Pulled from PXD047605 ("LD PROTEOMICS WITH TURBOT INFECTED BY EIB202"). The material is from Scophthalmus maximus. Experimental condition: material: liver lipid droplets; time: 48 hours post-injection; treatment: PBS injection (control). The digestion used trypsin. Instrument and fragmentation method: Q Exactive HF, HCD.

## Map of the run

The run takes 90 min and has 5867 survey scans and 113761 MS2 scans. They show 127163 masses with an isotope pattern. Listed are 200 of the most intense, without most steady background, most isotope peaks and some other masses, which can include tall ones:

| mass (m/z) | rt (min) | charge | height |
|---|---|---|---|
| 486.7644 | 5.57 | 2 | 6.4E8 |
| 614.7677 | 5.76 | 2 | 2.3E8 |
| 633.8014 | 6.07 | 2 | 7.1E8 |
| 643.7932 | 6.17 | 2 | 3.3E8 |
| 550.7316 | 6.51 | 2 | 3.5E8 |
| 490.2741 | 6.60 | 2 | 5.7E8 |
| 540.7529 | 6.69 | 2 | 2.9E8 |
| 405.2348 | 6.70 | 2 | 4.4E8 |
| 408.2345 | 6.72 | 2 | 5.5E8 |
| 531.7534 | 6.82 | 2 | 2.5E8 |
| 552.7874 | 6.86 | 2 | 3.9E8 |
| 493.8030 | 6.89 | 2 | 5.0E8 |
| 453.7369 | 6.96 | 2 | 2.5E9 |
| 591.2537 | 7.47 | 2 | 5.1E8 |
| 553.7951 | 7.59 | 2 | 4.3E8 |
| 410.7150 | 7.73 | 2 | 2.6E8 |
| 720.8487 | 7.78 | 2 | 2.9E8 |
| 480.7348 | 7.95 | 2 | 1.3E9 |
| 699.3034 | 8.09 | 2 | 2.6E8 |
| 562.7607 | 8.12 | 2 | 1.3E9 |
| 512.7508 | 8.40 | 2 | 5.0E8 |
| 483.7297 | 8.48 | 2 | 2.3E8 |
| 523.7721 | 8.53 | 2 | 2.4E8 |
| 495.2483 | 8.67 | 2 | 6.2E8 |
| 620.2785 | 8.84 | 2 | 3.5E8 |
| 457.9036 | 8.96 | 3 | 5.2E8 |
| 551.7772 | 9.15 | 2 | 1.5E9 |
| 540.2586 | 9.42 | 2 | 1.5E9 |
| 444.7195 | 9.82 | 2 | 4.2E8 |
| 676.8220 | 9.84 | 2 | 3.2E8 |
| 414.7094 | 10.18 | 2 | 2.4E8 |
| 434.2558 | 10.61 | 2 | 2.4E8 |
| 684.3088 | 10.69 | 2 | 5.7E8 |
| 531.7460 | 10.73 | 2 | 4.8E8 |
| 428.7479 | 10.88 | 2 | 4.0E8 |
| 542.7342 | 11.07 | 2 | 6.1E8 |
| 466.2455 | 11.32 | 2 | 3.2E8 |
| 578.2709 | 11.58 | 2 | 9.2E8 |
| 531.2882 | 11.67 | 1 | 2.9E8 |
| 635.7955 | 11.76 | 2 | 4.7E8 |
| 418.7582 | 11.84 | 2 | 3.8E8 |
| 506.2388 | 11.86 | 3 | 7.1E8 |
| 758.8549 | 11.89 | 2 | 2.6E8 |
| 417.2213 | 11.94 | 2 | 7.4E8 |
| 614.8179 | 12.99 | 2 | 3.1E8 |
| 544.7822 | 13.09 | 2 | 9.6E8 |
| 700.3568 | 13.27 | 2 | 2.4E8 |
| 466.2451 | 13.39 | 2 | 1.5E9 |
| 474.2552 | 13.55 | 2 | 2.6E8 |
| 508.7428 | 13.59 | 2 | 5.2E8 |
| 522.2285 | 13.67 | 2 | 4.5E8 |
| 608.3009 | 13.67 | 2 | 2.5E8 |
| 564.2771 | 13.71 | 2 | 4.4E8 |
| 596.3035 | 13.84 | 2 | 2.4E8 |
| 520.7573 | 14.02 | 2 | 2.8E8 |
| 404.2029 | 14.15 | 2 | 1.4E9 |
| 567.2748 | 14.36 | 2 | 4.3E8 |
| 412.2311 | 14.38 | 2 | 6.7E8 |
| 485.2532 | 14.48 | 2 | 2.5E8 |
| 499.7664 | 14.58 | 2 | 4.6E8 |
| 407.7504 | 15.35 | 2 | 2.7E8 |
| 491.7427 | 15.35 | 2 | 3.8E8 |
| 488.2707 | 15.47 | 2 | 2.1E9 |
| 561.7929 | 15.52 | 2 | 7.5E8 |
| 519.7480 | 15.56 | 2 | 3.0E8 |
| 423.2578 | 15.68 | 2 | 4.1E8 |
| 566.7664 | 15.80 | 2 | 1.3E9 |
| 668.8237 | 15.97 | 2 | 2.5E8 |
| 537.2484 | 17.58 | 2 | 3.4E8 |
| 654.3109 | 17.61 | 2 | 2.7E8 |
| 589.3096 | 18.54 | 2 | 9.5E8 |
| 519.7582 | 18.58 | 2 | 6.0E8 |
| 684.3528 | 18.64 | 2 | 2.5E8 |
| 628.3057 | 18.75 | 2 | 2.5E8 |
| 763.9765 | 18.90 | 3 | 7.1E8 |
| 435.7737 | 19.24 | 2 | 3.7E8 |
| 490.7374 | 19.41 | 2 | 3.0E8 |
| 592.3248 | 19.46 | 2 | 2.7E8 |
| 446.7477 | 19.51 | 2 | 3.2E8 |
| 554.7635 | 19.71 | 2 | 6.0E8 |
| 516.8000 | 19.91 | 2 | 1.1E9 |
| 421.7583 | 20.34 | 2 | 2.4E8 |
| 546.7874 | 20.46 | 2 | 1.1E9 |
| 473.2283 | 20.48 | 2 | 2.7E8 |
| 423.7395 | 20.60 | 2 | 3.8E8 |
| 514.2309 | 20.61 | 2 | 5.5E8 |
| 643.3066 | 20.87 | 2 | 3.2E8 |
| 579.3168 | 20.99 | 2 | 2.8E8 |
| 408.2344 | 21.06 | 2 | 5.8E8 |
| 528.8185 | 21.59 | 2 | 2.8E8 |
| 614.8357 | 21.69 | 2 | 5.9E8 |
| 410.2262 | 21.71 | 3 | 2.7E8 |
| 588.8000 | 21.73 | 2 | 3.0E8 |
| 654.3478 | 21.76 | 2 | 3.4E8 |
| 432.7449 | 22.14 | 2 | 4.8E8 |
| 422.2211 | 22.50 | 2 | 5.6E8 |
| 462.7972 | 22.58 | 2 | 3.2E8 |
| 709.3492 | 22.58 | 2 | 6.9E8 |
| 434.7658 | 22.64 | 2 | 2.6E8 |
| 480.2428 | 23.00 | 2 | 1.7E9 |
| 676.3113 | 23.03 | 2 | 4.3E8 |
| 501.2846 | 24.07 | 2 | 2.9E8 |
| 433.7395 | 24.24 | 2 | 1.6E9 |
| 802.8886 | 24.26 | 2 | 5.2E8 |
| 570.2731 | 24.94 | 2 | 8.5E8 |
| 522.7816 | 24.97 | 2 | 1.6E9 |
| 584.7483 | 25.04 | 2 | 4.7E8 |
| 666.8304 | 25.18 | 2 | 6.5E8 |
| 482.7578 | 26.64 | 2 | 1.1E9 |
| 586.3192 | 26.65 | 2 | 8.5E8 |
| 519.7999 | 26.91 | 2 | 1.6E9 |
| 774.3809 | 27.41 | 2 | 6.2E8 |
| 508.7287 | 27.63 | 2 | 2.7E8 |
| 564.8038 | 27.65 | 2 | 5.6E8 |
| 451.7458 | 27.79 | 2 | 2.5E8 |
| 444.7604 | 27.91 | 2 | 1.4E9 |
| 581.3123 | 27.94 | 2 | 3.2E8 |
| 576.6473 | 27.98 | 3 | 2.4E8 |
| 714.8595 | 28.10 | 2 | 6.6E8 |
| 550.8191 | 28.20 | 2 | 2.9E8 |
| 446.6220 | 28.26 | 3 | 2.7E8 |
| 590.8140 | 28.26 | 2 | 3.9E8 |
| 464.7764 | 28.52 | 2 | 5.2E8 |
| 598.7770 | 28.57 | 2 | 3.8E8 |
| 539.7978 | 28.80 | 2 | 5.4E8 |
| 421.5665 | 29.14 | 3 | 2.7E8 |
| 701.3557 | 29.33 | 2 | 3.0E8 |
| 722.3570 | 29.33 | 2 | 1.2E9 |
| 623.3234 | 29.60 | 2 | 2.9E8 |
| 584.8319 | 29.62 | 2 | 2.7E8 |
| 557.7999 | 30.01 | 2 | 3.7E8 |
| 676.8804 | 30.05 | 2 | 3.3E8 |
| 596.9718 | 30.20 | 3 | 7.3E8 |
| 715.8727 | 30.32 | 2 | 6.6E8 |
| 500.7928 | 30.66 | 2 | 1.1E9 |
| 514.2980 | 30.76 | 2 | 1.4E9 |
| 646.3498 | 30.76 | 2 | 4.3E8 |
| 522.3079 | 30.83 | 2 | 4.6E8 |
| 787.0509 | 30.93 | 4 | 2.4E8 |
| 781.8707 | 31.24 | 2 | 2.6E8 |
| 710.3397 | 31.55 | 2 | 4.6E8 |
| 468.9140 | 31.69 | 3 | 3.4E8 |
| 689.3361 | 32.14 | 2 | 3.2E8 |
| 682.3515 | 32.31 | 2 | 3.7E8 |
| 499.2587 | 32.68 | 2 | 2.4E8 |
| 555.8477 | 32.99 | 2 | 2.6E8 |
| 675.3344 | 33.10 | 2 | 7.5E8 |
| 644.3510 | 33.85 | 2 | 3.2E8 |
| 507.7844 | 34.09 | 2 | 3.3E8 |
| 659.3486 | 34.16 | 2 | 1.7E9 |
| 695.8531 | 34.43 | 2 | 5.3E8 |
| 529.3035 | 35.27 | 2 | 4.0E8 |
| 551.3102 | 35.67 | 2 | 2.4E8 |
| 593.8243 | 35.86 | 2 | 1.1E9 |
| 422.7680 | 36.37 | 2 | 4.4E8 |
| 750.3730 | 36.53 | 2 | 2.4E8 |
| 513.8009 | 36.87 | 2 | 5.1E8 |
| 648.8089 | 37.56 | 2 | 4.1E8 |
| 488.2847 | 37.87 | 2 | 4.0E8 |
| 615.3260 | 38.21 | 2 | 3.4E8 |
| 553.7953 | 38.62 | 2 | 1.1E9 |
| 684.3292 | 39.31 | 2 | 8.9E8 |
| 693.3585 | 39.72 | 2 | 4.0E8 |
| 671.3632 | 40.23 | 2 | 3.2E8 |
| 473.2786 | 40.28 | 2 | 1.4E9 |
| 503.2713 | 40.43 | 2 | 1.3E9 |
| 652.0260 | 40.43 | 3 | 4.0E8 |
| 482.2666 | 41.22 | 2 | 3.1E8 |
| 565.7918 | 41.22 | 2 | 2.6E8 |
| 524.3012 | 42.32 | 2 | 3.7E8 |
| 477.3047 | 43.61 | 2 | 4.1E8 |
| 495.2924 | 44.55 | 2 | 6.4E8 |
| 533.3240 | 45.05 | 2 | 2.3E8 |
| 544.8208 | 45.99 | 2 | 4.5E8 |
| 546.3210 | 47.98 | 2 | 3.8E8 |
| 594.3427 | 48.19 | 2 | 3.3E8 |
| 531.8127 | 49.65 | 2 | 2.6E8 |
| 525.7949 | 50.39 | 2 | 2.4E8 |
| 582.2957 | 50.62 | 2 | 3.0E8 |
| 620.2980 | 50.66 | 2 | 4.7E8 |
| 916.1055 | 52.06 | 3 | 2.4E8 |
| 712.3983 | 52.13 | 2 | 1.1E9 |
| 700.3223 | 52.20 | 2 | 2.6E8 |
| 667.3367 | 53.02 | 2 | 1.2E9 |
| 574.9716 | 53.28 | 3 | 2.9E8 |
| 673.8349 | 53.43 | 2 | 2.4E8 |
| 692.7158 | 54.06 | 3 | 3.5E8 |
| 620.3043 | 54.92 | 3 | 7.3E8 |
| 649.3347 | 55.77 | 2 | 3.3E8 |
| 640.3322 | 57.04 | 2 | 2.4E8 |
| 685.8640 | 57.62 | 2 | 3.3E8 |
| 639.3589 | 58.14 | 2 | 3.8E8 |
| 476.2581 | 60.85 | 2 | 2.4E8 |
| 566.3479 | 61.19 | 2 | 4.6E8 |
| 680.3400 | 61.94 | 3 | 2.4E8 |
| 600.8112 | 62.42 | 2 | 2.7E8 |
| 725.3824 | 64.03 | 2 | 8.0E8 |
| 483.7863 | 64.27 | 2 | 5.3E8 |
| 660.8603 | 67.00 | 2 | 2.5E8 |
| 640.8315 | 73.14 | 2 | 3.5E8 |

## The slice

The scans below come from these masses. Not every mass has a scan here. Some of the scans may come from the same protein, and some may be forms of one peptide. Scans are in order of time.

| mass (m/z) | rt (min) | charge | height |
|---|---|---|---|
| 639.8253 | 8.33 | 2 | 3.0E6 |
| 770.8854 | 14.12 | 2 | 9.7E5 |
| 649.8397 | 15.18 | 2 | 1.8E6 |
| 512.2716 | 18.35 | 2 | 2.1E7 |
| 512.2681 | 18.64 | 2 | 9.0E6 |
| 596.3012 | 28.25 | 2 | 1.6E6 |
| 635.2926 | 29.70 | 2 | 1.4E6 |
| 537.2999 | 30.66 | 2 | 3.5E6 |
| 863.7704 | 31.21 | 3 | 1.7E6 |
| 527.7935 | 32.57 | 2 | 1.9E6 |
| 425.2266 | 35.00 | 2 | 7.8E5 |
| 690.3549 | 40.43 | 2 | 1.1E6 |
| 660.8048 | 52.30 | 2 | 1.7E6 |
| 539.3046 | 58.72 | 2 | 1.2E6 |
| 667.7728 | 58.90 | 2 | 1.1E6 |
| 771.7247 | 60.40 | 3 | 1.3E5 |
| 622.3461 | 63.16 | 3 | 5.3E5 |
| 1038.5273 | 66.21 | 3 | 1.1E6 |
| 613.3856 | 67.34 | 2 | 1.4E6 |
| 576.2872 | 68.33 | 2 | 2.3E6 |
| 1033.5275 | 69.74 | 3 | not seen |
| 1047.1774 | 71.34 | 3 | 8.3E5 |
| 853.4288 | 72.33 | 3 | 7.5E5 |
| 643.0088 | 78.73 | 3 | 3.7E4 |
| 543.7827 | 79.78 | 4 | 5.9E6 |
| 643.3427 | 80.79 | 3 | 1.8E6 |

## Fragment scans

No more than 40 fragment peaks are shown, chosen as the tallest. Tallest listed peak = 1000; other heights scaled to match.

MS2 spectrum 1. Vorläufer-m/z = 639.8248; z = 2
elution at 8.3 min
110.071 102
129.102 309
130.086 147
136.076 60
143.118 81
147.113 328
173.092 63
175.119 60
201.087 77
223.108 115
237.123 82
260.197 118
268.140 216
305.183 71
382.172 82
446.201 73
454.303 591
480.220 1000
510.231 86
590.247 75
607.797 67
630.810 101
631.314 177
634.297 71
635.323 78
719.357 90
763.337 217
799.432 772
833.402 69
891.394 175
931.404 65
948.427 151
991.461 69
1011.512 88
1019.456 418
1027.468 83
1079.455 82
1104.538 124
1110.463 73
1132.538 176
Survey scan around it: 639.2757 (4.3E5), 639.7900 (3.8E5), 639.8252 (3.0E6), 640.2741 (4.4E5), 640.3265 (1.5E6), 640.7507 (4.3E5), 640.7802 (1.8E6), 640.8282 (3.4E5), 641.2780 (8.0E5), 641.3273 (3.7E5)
Fragment annotation: y1-H2O (129.102); y1-NH3 (130.086); y1 (147.113); y2 (260.197); b2 (268.140); b7++ (382.172); b8++ (446.201); b4 (480.220); b9++ (510.231); p-NH3++ (631.314); b6 (634.297); b7 (763.337); y7 (799.432); b8 (891.394); a9 (991.461); y9 (1011.512); b9 (1019.456); a10 (1104.538); b10 (1132.538)
Likeliest peptide: [Gln->pyro-Glu]-QRPDPGEQQIK (very high)

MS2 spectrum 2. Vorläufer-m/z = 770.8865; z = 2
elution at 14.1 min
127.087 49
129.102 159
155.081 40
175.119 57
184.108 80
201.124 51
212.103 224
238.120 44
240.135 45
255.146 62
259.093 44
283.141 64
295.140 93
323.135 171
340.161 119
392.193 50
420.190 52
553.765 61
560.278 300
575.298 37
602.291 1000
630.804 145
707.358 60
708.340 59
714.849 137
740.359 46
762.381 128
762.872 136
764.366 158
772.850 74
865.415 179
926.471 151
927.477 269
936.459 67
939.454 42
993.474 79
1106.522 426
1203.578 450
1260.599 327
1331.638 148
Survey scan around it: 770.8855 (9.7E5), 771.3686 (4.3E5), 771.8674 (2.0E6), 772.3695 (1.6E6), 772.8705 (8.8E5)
Fragment annotation: y1-H2O (129.102); a2 (201.124); p-NH3++ (762.381); y9 (926.471)
Likeliest peptide: EVEEKPGPTPWGSK (low)

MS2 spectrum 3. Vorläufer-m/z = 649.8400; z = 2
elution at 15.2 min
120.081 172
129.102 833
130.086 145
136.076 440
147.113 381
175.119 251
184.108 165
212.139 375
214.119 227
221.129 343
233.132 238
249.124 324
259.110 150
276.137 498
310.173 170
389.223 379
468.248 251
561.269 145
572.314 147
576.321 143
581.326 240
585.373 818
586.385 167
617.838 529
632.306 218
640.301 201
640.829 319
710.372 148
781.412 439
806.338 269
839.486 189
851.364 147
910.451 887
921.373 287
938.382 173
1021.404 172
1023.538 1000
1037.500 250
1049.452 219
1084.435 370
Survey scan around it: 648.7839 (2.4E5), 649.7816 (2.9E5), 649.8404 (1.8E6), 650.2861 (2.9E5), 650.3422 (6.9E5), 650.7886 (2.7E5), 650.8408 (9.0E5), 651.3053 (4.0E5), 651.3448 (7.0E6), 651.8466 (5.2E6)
Fragment annotation: y1-H2O (129.102); y1-NH3 (130.086); imm. Y (136.076); y1 (147.113); b2-CH4SO (212.139); b2-NH3 (259.110); b2 (276.137); y2 (310.173); b3 (389.223); y4 (468.248); y10++ (576.321); y5 (581.326); p-CH4SO++ (617.838); p-H2O++ (640.829); y6 (710.372); y7 (781.412); y8 (910.451); y9 (1023.538)
Likeliest peptide: M[Oxidation]KLEAEIGTYK (very high)

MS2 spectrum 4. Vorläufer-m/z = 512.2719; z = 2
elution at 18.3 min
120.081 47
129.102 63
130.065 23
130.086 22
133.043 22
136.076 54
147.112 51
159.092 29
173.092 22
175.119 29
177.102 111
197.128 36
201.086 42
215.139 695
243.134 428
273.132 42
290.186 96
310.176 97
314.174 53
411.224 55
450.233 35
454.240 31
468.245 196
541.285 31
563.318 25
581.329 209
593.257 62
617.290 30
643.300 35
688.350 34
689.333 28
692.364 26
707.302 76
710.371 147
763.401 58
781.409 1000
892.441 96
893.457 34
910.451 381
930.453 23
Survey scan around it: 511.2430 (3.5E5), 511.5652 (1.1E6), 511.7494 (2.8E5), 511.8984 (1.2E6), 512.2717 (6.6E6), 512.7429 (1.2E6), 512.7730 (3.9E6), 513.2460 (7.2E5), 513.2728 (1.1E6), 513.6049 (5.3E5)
Compared with scan 3, this peptide measures about 275.14 Da lighter. Recurring here: that scan's y1, y2, y4, y5, y6, y7 and y8.
Fragment annotation: y1-H2O (129.102); y1-NH3 (130.086); imm. Y (136.076); y1 (147.112); int(EA-CO) (173.092); int(EA) (201.086); a2 (215.139); b2 (243.134); y2 (310.176); b3 (314.174); y3 (411.224); y4-H2O (450.233); y4 (468.245); y5-H2O (563.318); y5 (581.329); y6-H2O (692.364); y6 (710.371); y7-H2O (763.401); y7 (781.409); y8-H2O (892.441); y8 (910.451)
Likeliest peptide: LEAEIGTYK (very high)

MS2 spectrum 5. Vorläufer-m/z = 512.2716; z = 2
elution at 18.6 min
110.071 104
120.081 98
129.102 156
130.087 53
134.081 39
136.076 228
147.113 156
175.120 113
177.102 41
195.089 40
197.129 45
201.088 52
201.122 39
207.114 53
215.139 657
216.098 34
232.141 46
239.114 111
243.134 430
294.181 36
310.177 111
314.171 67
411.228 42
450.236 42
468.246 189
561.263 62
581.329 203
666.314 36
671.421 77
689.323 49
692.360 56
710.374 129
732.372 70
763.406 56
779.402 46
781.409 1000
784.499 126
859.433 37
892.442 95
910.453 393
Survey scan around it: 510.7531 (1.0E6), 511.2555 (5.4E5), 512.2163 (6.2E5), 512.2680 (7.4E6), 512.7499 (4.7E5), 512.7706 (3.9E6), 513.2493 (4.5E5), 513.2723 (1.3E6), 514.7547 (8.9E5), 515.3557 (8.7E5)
The same precursor as scan 4 and at about the same time. The peaks in common include scan 4's y1, y2, y3, y4, y5, y6, y7 and y8.
Fragment annotation: y1-H2O (129.102); y1-NH3 (130.087); imm. Y (136.076); y1 (147.113); int(EA) (201.088); a2 (215.139); b2 (243.134); y2 (310.177); b3 (314.171); y3 (411.228); y4-H2O (450.236); y4 (468.246); y5 (581.329); y6-H2O (692.360); y6 (710.374); y7-H2O (763.406); y7 (781.409); y8-H2O (892.442); y8 (910.453)
Likeliest peptide: LEAEIGTYK (very high)

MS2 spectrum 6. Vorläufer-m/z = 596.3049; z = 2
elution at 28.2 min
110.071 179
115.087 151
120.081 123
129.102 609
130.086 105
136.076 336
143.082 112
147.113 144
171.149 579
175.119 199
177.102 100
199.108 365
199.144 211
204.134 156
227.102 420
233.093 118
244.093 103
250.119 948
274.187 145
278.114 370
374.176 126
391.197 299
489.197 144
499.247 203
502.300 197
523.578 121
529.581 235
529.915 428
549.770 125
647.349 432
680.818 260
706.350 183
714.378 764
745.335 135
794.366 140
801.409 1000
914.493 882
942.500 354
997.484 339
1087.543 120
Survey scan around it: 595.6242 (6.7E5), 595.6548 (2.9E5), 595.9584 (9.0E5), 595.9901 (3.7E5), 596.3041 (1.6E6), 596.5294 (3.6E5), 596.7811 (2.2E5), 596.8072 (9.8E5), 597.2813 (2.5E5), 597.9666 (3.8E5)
Fragment annotation: imm. Y (136.076); y1 (175.119); a2 (250.119); y2 (274.187); b2 (278.114); b3 (391.197); y4 (502.300); y6 (714.378); y7 (801.409); y8 (914.493)
Likeliest peptide: NYLSPDVEVR (very high)

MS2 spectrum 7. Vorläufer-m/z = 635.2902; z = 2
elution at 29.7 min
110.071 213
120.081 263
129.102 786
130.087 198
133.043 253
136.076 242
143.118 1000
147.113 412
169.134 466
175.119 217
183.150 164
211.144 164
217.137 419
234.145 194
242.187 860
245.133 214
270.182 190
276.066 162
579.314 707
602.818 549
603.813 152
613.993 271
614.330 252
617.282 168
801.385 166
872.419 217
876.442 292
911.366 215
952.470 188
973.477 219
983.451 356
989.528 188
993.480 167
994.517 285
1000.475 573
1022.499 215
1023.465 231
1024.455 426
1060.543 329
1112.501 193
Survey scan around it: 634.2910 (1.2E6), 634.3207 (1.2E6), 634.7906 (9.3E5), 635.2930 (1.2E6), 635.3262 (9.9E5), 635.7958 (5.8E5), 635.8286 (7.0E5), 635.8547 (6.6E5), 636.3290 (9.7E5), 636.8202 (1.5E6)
Fragment annotation: imm. F (120.081); y1-H2O (129.102); y1-NH3 (130.087); a1 (133.043); y1 (147.113); y2 (234.145); b2 (276.066); y10 (994.517)
Likeliest peptide: C[Carbamidomethyl]DDGGALTFVSK (high)

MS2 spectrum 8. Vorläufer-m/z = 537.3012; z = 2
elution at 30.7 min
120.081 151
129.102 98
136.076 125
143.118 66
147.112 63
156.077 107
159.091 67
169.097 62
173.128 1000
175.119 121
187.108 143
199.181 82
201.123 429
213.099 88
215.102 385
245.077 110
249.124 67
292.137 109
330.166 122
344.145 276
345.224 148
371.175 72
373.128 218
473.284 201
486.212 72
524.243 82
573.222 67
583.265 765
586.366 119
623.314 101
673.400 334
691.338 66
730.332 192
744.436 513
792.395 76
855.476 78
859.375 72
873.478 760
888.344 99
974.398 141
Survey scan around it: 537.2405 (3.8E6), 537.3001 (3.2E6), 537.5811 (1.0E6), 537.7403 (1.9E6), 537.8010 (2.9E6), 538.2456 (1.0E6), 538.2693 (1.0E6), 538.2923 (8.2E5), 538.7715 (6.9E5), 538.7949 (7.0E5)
Fragment annotation: a2 (173.128); y1 (175.119); b2 (201.123); b3 (330.166); y3 (345.224); y4 (473.284); y5 (586.366); y6 (673.400); y7 (744.436); y8-H2O (855.476); y8 (873.478)
Likeliest peptide: SLEASIQGLR (very high)

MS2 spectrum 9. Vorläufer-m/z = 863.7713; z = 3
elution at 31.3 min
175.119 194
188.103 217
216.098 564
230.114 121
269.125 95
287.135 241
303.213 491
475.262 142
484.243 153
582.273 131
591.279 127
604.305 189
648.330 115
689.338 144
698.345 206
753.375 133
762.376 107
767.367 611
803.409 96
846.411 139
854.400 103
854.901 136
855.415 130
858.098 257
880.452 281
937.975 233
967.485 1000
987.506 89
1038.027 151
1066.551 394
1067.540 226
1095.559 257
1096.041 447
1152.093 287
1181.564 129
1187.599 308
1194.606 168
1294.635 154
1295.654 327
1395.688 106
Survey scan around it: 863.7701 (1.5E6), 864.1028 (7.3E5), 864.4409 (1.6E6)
Fragment annotation: y1 (175.119); a2 (188.103); b2 (216.098); int(TQ) (230.114); b3-H2O (269.125); b3 (287.135); y2 (303.213); y4 (475.262); y8++ (484.243); b11-H2O++ (582.273); b11++ (591.279); y5 (604.305); y11++ (648.330); b13-H2O++ (689.338); b13++ (698.345); b14-H2O++ (753.375); b14++ (762.376); y6 (767.367); b16-H2O++ (846.411); b16++ (855.415); p-NH3+++ (858.098); y7 (880.452); y16++ (937.975); y8 (967.485); y17++ (987.506); y18++ (1038.027); y9 (1066.551); y20++ (1152.093); b11 (1181.564); y21++ (1187.599); y10 (1194.606); b12 (1294.635); y11 (1295.654); b13 (1395.688)
Likeliest peptide: NTALDTVHQNSITQVSIYEGDKR (very high)

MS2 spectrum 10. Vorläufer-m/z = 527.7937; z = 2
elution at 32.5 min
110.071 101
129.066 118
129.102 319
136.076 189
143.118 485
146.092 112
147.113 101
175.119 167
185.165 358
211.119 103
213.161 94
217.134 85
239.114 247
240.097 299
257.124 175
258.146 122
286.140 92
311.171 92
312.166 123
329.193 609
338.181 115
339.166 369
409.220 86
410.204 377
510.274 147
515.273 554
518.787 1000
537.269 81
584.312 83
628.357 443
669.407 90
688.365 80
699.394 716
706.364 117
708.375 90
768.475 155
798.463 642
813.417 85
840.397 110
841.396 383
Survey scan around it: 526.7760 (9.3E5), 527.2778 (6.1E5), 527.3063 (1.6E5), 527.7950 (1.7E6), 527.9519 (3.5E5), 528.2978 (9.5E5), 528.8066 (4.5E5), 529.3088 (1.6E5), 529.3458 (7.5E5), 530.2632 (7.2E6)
Fragment annotation: y1 (175.119); b2-H2O (239.114); b2-NH3 (240.097); b2 (257.124); y3-NH3 (312.166); y3 (329.193); b3-H2O (338.181); b3-NH3 (339.166); b4-H2O (409.220); b4-NH3 (410.204); y4 (515.273); p-H2O++ (518.787); y5 (628.357); y6 (699.394); y7 (798.463)
Likeliest peptide: QQVALWPGR (very high)

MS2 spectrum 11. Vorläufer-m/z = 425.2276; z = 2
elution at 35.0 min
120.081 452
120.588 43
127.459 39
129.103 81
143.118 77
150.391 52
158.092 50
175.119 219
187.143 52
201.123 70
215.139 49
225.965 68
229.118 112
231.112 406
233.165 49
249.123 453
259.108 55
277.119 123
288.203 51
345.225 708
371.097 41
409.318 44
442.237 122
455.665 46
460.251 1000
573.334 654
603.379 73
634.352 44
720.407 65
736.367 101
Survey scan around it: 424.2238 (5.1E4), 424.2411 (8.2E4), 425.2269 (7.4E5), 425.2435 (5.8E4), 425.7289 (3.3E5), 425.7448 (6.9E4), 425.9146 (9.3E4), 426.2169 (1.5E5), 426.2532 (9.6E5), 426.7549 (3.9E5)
Fragment annotation: imm. F (120.081); y1-NH3 (158.092); y1 (175.119); int(LD-CO) (201.123); int(LD) (229.118); a2 (249.123); b2-H2O (259.108); b2 (277.119); y2 (288.203); y3 (345.225); y4-H2O (442.237); y4 (460.251); y5 (573.334); y6 (720.407)
Likeliest peptide: EFLDGLR (very high)

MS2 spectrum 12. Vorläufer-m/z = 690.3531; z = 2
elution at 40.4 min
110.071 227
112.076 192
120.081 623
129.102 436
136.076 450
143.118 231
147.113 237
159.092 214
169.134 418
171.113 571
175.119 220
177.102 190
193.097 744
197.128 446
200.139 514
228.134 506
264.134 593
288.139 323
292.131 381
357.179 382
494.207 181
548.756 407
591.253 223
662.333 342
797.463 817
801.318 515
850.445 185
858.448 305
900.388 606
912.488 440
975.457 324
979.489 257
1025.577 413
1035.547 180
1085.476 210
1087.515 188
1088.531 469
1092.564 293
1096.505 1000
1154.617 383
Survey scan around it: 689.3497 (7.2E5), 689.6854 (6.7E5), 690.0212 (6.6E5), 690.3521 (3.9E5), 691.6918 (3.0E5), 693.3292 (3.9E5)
Fragment annotation: imm. Y (136.076); a2 (143.118); b2 (171.113); y1 (175.119); y9++ (548.756); y6 (801.318); y7 (900.388); y9 (1096.505)
Likeliest peptide: VALPVVSYESC[Carbamidomethyl]R (high)

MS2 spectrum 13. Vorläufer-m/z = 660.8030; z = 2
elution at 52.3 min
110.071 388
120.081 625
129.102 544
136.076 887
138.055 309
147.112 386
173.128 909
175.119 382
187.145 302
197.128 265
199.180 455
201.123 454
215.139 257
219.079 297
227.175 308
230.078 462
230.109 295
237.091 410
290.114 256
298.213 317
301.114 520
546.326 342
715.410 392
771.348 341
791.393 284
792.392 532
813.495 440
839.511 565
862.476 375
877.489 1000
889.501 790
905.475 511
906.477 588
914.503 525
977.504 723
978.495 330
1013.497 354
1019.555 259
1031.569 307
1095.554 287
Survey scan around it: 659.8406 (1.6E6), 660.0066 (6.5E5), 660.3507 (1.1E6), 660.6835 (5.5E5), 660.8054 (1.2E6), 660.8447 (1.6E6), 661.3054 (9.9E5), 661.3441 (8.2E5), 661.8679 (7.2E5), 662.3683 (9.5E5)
Fragment annotation: y2-H2O (219.079); y2 (237.091); y3-H2O (290.114); b7 (771.348); b9 (1013.497)
Likeliest peptide: LQDAVDELEAMS (high)

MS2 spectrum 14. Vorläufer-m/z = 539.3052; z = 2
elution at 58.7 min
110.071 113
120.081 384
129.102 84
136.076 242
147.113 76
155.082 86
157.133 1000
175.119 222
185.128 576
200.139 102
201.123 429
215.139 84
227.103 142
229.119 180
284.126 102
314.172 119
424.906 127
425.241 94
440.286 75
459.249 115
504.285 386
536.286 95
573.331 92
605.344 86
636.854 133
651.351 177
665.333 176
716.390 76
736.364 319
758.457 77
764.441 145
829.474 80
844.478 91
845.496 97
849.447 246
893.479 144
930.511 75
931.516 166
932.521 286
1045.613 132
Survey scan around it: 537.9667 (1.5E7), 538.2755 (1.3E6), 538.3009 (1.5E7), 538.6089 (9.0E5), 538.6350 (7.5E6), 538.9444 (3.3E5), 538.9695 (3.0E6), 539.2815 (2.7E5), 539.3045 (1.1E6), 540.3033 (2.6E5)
Fragment annotation: imm. F (120.081); y1-H2O (129.102); y1 (147.113); a2 (157.133); b2 (185.128); b3 (314.172); y4-CH4SO (440.286); y4 (504.285); y5 (651.351); y6 (764.441); y7 (893.479)
Likeliest peptide: ALELFPM[Oxidation]LK (very high)

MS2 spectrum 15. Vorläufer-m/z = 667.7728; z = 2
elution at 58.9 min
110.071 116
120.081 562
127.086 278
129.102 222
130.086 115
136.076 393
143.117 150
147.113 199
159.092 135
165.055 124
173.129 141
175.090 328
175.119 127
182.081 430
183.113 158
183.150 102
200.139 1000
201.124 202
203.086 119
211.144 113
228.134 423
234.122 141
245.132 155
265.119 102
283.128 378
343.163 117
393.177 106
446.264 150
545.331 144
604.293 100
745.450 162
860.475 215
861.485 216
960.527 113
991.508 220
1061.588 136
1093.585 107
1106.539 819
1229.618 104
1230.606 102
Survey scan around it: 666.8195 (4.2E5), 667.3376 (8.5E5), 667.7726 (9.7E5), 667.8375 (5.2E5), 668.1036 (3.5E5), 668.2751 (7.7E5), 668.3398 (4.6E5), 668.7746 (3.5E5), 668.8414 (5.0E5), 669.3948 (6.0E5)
Fragment annotation: none
Likeliest peptide: none found
A peptide near this m/z would explain some peaks: NLDMDSIVAEVK/2 at m/z 667.34, with y1 (147.113); b2 (228.134); b3 (343.163); y4 (446.264); y5 (545.331); y7 (745.450); y8 (860.475); y9 (991.508); y10 (1106.539)

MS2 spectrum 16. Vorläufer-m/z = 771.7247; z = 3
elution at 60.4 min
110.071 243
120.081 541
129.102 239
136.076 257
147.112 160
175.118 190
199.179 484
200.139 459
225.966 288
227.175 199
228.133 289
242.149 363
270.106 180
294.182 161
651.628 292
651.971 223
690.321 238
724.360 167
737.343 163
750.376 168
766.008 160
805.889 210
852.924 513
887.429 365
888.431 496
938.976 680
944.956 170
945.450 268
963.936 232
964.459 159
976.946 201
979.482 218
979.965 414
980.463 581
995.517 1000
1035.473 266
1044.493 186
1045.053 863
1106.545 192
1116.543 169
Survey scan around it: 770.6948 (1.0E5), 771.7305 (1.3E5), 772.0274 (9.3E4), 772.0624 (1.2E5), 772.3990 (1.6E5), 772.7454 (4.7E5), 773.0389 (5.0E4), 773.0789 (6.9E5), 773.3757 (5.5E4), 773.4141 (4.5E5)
Fragment annotation: imm. H (110.071); imm. F (120.081); y1-H2O (129.102); imm. Y (136.076); y1 (147.112); a2 (199.179); b2 (227.175); y2 (294.182); y12++ (724.360); y13++ (805.889); y14++ (887.429); y16++ (979.965); y16++ 13C (980.463); y17-NH3++ (1035.473); y9 (1106.545)
Likeliest peptide: LLQGQYYEVIEHC[Carbamidomethyl]SSLVFK (high)

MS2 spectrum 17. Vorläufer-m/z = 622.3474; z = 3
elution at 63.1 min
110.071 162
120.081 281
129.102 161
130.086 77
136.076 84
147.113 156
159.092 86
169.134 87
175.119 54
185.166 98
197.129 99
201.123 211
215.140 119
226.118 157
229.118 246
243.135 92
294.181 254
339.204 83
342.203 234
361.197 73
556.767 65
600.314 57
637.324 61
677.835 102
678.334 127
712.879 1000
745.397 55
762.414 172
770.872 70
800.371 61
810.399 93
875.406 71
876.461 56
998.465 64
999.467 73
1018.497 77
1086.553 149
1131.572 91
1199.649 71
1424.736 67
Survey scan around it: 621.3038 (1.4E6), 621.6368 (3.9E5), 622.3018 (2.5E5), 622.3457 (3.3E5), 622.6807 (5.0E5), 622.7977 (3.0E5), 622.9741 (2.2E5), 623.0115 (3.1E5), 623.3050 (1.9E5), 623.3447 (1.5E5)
Fragment annotation: imm. H (110.071); imm. F (120.081); y1-H2O (129.102); y1-NH3 (130.086); y1 (147.113); int(VP-CO) (169.134); int(VP) (197.129); a2 (201.123); int(PQ) (226.118); b2 (229.118); y2 (294.181); int(PQI) (339.204); b3 (342.203); y10++ (600.314); y12++ (712.879); y13++ (762.414); y15++ (876.461); y9 (1086.553); y10 (1199.649); y12 (1424.736)
Likeliest peptide: LDLVPQIHEEGNLLFK (high)

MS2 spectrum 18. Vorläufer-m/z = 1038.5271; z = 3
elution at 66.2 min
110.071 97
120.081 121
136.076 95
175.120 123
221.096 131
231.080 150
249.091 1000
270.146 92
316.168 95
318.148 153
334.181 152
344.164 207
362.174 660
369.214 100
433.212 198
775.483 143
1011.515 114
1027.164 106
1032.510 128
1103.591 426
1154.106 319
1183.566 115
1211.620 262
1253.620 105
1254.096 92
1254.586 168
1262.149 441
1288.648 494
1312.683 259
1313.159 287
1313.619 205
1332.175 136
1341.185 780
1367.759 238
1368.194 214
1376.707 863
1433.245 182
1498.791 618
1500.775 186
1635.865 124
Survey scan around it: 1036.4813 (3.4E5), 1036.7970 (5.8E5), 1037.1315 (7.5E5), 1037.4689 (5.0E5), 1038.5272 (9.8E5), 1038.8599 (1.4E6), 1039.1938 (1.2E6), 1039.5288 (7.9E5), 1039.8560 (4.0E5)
Fragment annotation: imm. H (110.071); imm. F (120.081); y1 (175.120); a2 (221.096); b2-H2O (231.080); b2 (249.091); a3 (334.181); b3-H2O (344.164); b3 (362.174); b4-CH4SO (369.214); b4 (433.212); y6 (775.483); p-H2O+++ (1032.510); y20++ (1103.591); y21++ (1154.106); y22++ (1211.620); y23-NH3++ (1253.620); y23++ (1262.149); y11 (1288.648); y24++ (1312.683); y25-H2O++ (1332.175); y25++ (1341.185); y26-NH3++ (1368.194); y26++ (1376.707); y27++ (1433.245); y13 (1498.791); y14 (1635.865)
Likeliest peptide: M[Oxidation]TIAGTTDTPTSITAHPIPGEDDINFILR (high)

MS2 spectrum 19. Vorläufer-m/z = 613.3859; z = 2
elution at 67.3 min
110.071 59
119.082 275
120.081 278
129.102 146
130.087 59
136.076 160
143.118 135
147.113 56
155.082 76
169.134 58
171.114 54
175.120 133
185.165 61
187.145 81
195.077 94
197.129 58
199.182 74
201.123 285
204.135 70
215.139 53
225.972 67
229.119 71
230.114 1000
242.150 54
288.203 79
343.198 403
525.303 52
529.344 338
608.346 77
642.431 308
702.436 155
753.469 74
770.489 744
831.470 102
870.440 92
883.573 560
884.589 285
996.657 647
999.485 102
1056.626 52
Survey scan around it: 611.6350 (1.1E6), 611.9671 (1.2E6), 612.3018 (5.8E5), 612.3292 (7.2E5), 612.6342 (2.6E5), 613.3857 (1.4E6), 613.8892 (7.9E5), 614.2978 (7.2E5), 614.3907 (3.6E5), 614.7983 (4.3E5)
Fragment annotation: int(LG-CO) (143.118); int(LG) (171.114); y1 (175.120); b2 (230.114); int(QL) (242.150); y2 (288.203); b3 (343.198); y5 (529.344); y6 (642.431); y7-NH3 (753.469); y7 (770.489); y8 (883.573); y9 (996.657)
Likeliest peptide: TQLIQLGALLR (very high)

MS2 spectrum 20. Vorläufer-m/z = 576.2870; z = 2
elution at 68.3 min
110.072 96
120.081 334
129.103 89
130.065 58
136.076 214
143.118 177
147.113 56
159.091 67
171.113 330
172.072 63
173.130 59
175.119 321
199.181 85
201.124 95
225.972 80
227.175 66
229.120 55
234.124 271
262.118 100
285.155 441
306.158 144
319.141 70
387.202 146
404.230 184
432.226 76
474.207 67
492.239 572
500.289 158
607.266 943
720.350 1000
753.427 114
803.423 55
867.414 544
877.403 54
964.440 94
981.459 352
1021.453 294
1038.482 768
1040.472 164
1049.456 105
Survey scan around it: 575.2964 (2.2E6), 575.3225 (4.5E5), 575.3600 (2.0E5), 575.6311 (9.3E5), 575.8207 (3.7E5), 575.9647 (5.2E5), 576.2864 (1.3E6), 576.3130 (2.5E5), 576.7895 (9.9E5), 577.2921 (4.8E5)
Fragment annotation: imm. F (120.081); a2 (143.118); imm. W (159.091); b2 (171.113); int(GN) (172.072); y1 (175.119); int(LD-CO) (201.124); int(LD) (229.120); int(NF-CO) (234.124); int(NF) (262.118); b3 (285.155); y2 (306.158); int(GNF) (319.141); a4 (404.230); b4 (432.226); y3 (492.239); y4 (607.266); y5 (720.350); y6 (867.414); y7-NH3 (964.440); y7 (981.459); y8-NH3 (1021.453); y8 (1038.482)
Likeliest peptide: LGNFLDWMR (very high)

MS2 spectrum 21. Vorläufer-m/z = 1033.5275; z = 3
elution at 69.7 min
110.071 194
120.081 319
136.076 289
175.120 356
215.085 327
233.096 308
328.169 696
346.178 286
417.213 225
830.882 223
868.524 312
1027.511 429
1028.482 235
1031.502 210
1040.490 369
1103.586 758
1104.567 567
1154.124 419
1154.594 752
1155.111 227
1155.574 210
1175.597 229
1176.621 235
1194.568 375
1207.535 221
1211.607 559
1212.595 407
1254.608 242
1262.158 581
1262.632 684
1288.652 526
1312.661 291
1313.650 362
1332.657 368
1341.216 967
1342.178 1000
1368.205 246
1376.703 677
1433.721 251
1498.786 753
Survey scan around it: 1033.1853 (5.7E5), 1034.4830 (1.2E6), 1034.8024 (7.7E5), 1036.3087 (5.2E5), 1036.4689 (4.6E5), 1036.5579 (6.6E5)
Fragment annotation: imm. H (110.071); imm. F (120.081); y1 (175.120); b2-H2O (215.085); b2 (233.096); b3-H2O (328.169); b3 (346.178); b4 (417.213); p-NH3+++ (1027.511); y20++ (1103.586); y21++ (1154.124); y22++ (1211.607); y23++ (1262.158); y11 (1288.652); y24++ (1312.661); y25-NH3++ (1332.657); y26-NH3++ (1368.205); y26++ (1376.703); y13 (1498.786)
Likeliest peptide: MTIAGTTDTPTSITAHPIPGEDDINFILR selected as M+1 (high)

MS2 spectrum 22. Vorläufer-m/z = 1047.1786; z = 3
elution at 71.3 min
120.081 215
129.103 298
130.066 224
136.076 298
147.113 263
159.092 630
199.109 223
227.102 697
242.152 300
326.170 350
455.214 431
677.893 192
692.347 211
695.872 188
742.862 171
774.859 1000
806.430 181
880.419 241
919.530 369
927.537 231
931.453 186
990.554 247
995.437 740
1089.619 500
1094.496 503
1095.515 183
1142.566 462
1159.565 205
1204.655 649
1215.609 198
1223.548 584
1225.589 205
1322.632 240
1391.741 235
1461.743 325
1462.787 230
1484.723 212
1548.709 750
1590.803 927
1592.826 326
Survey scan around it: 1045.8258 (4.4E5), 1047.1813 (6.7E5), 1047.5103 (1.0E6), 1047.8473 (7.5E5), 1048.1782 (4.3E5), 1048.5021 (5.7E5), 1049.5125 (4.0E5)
Fragment annotation: none
Likeliest peptide: not identified

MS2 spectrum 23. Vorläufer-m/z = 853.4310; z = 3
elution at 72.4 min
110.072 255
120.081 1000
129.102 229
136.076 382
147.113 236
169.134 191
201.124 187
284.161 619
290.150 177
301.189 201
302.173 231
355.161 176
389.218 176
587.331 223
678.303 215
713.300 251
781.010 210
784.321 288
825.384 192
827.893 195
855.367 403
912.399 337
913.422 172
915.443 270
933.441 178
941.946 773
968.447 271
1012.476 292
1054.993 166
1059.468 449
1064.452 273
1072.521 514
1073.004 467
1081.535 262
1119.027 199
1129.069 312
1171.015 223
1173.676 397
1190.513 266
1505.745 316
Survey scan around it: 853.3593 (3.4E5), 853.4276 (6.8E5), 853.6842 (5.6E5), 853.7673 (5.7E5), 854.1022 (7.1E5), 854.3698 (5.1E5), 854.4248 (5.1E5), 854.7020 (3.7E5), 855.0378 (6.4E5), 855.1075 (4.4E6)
Fragment annotation: imm. H (110.072); imm. F (120.081); y1-H2O (129.102); y1 (147.113); int(LS) (201.124); b3-H2O (284.161); b3 (302.173); y6 (713.300); y7 (784.321); y8 (855.367); y9 (968.447); y19++ (1072.521); y10 (1081.535); y20++ (1129.069); y14 (1505.745)
Likeliest peptide: STILSLDWHPNNVLLAAGSC[Carbamidomethyl]DFK (high)
Probable second peptide in the scan: SADDSC[Carbamidomethyl]NQLTQFMFSFC[Carbamidomethyl]QQSR/3 at m/z 853.02, with y5 (678.303); y7 (912.399); y8 (1059.468); y9 (1190.513)

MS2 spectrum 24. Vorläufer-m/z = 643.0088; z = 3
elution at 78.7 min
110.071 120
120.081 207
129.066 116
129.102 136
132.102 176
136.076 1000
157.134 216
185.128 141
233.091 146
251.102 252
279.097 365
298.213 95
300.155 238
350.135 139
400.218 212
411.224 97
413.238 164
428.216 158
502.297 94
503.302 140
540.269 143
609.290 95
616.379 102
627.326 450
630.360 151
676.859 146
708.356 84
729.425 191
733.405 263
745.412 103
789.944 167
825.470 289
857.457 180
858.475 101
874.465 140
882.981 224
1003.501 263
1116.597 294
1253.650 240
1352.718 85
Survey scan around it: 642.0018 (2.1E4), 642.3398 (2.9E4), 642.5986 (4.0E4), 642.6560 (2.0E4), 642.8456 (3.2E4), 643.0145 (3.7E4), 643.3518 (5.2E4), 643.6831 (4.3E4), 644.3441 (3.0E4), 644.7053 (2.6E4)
Fragment annotation: imm. H (110.071); imm. Y (136.076); int(AIL) (298.213); y4 (503.302); y5 (616.379); y10++ (627.326); y11++ (676.859); y12++ (733.405); y6 (745.412); y13++ (789.944); y14++ (825.470); y7 (874.465); y8 (1003.501); y9 (1116.597); y10 (1253.650); y11 (1352.718)
Likeliest peptide: YNAILVHLEEELTNLR (high)
Probable second peptide in the scan: AIDLLLDSDQIVQALGNK/3 at m/z 642.69, with b2 (185.128); b3 (300.155); b4 (413.238); y5 (502.297); y6 (630.360); y7 (729.425)

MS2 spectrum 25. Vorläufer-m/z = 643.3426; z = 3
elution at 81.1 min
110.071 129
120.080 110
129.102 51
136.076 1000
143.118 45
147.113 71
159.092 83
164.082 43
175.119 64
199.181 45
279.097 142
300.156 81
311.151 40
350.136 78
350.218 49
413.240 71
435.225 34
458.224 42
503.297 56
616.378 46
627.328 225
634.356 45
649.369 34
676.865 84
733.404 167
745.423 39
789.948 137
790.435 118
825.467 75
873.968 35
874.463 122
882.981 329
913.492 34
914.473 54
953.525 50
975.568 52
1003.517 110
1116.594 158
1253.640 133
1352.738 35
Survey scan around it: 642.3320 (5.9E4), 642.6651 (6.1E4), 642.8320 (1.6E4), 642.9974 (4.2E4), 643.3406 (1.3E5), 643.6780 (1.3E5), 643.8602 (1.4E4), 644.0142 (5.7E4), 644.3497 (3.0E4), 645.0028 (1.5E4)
Compared with scan 24, this peptide measures about 1.00 Da heavier. The peaks in common include that scan's y8, y9, y10, y10++, y11++, y12++, y13++ and y14++.
Fragment annotation: imm. H (110.071); imm. Y (136.076); y1 (175.119); b2 (279.097); int(N[Deamidated]AI) (300.156); b3 (350.136); int(LVH) (350.218); int(N[Deamidated]AIL) (413.240); int(ELTN) (458.224); y4 (503.297); y5 (616.378); y10++ (627.328); y11++ (676.865); y12++ (733.404); y6 (745.423); y13++ (789.948); y14++ (825.467); y15-H2O++ (873.968); y7 (874.463); y15++ (882.981); y8 (1003.517); y9 (1116.594); y10 (1253.640)
Likeliest peptide: YN[Deamidated]AILVHLEEELTNLR (very high)

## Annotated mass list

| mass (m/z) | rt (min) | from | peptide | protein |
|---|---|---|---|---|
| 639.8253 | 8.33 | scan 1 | [Gln->pyro-Glu]-QRPDPGEQQIK | Uncharacterized protein (A0A8D2ZVL3) |
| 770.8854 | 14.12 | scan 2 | EVEEKPGPTPWGSK (uncertain) | Actin-related protein 2/3 complex subunit (A0A2U9BMH4), if the peptide is right |
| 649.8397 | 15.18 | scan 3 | M[Oxidation]KLEAEIGTYK | Putative keratin type I cytoskeletal 18-like isoform 2 (A0A2U9BH55) |
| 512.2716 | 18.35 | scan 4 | LEAEIGTYK | Putative keratin type I cytoskeletal 18-like isoform 2 (A0A2U9BH55) |
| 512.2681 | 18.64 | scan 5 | LEAEIGTYK | Putative keratin type I cytoskeletal 18-like isoform 2 (A0A2U9BH55) |
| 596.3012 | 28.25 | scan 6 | NYLSPDVEVR | Glycerol-3-phosphate dehydrogenase, mitochondrial (A0A6A4TN35) |
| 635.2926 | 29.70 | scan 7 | C[Carbamidomethyl]DDGGALTFVSK | Actin-related protein 2/3 complex subunit (A0A2U9BMH4) |
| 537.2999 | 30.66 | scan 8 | SLEASIQGLR | Actin-related protein 2/3 complex subunit (A0A2U9BMH4) |
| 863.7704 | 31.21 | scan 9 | NTALDTVHQNSITQVSIYEGDKR | Actin-related protein 2/3 complex subunit (A0A2U9BMH4) |
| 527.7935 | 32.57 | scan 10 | QQVALWPGR | Uncharacterized protein (A0A8D2ZVL3) |
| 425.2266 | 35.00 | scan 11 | EFLDGLR | tbc1d15 |
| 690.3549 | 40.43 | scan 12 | VALPVVSYESC[Carbamidomethyl]R | Uncharacterized protein (A0A8D2ZVL3) |
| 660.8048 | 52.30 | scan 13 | LQDAVDELEAMS | Putative keratin type I cytoskeletal 18-like isoform 2 (A0A2U9BH55) |
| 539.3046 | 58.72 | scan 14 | ALELFPM[Oxidation]LK | Glycerol-3-phosphate dehydrogenase, mitochondrial (A0A6A4TN35) |
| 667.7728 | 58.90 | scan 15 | not assigned | - |
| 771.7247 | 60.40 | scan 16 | LLQGQYYEVIEHC[Carbamidomethyl]SSLVFK | peptidylprolyl isomerase (A0A6A4SZE7) |
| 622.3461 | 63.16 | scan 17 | LDLVPQIHEEGNLLFK | peptidylprolyl isomerase (A0A6A4SZE7) |
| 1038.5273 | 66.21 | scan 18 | M[Oxidation]TIAGTTDTPTSITAHPIPGEDDINFILR | Glycerol-3-phosphate dehydrogenase, mitochondrial (A0A6A4TN35) |
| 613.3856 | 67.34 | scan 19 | TQLIQLGALLR | tbc1d15 |
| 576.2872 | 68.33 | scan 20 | LGNFLDWMR | Uncharacterized protein (A0A8D2ZVL3) |
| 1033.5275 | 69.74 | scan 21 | MTIAGTTDTPTSITAHPIPGEDDINFILR selected as M+1 | Glycerol-3-phosphate dehydrogenase, mitochondrial (A0A6A4TN35) |
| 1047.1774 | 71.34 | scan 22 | not assigned | - |
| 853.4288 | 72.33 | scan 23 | STILSLDWHPNNVLLAAGSC[Carbamidomethyl]DFK | Actin-related protein 2/3 complex subunit (A0A2U9BMH4) |
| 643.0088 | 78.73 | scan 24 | YNAILVHLEEELTNLR | Putative keratin type I cytoskeletal 18-like isoform 2 (A0A2U9BH55) |
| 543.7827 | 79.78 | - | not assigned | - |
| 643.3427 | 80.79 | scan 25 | YN[Deamidated]AILVHLEEELTNLR | Putative keratin type I cytoskeletal 18-like isoform 2 (A0A2U9BH55) |

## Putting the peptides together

- Scans 1, 10, 12 and 20: 4 peptides of Uncharacterized protein (LOC118297752, A0A8D2ZVL3). These scans cover residues 177-185, 284-294, 370-381 and 445-453 of its 503 residues.
- Scans 3, 4, 5, 13, 24 and 25: 4 peptides of Putative keratin type I cytoskeletal 18-like isoform 2 (LOC118309093, A0A2U9BH55). These scans cover residues 349-364, 382-392 and 402-413 of its 413 residues.
- Scans 6, 14, 18 and 21: 3 peptides of Glycerol-3-phosphate dehydrogenase, mitochondrial (F2P81_002307, A0A6A4TN35). These scans cover residues 318-326, 467-495 and 499-508 of its 845 residues.
- Scans 7, 8, 9 and 23: 4 peptides of Actin-related protein 2/3 complex subunit (LOC118312871, A0A2U9BMH4). These scans cover residues 143-165, 274-285, 316-338 and 359-368 of its 370 residues. Scan 2 may belong here too.
- Scans 11 and 19: 2 peptides of TBC1 domain family member 15 (tbc1d15, A0A8D3BD22). These scans cover residues 172-178 and 492-502 of its 675 residues.
- Scans 16 and 17: 2 peptides of peptidylprolyl isomerase (F2P81_010282, A0A6A4SZE7). These scans cover residues 177-192 and 243-261 of its 495 residues.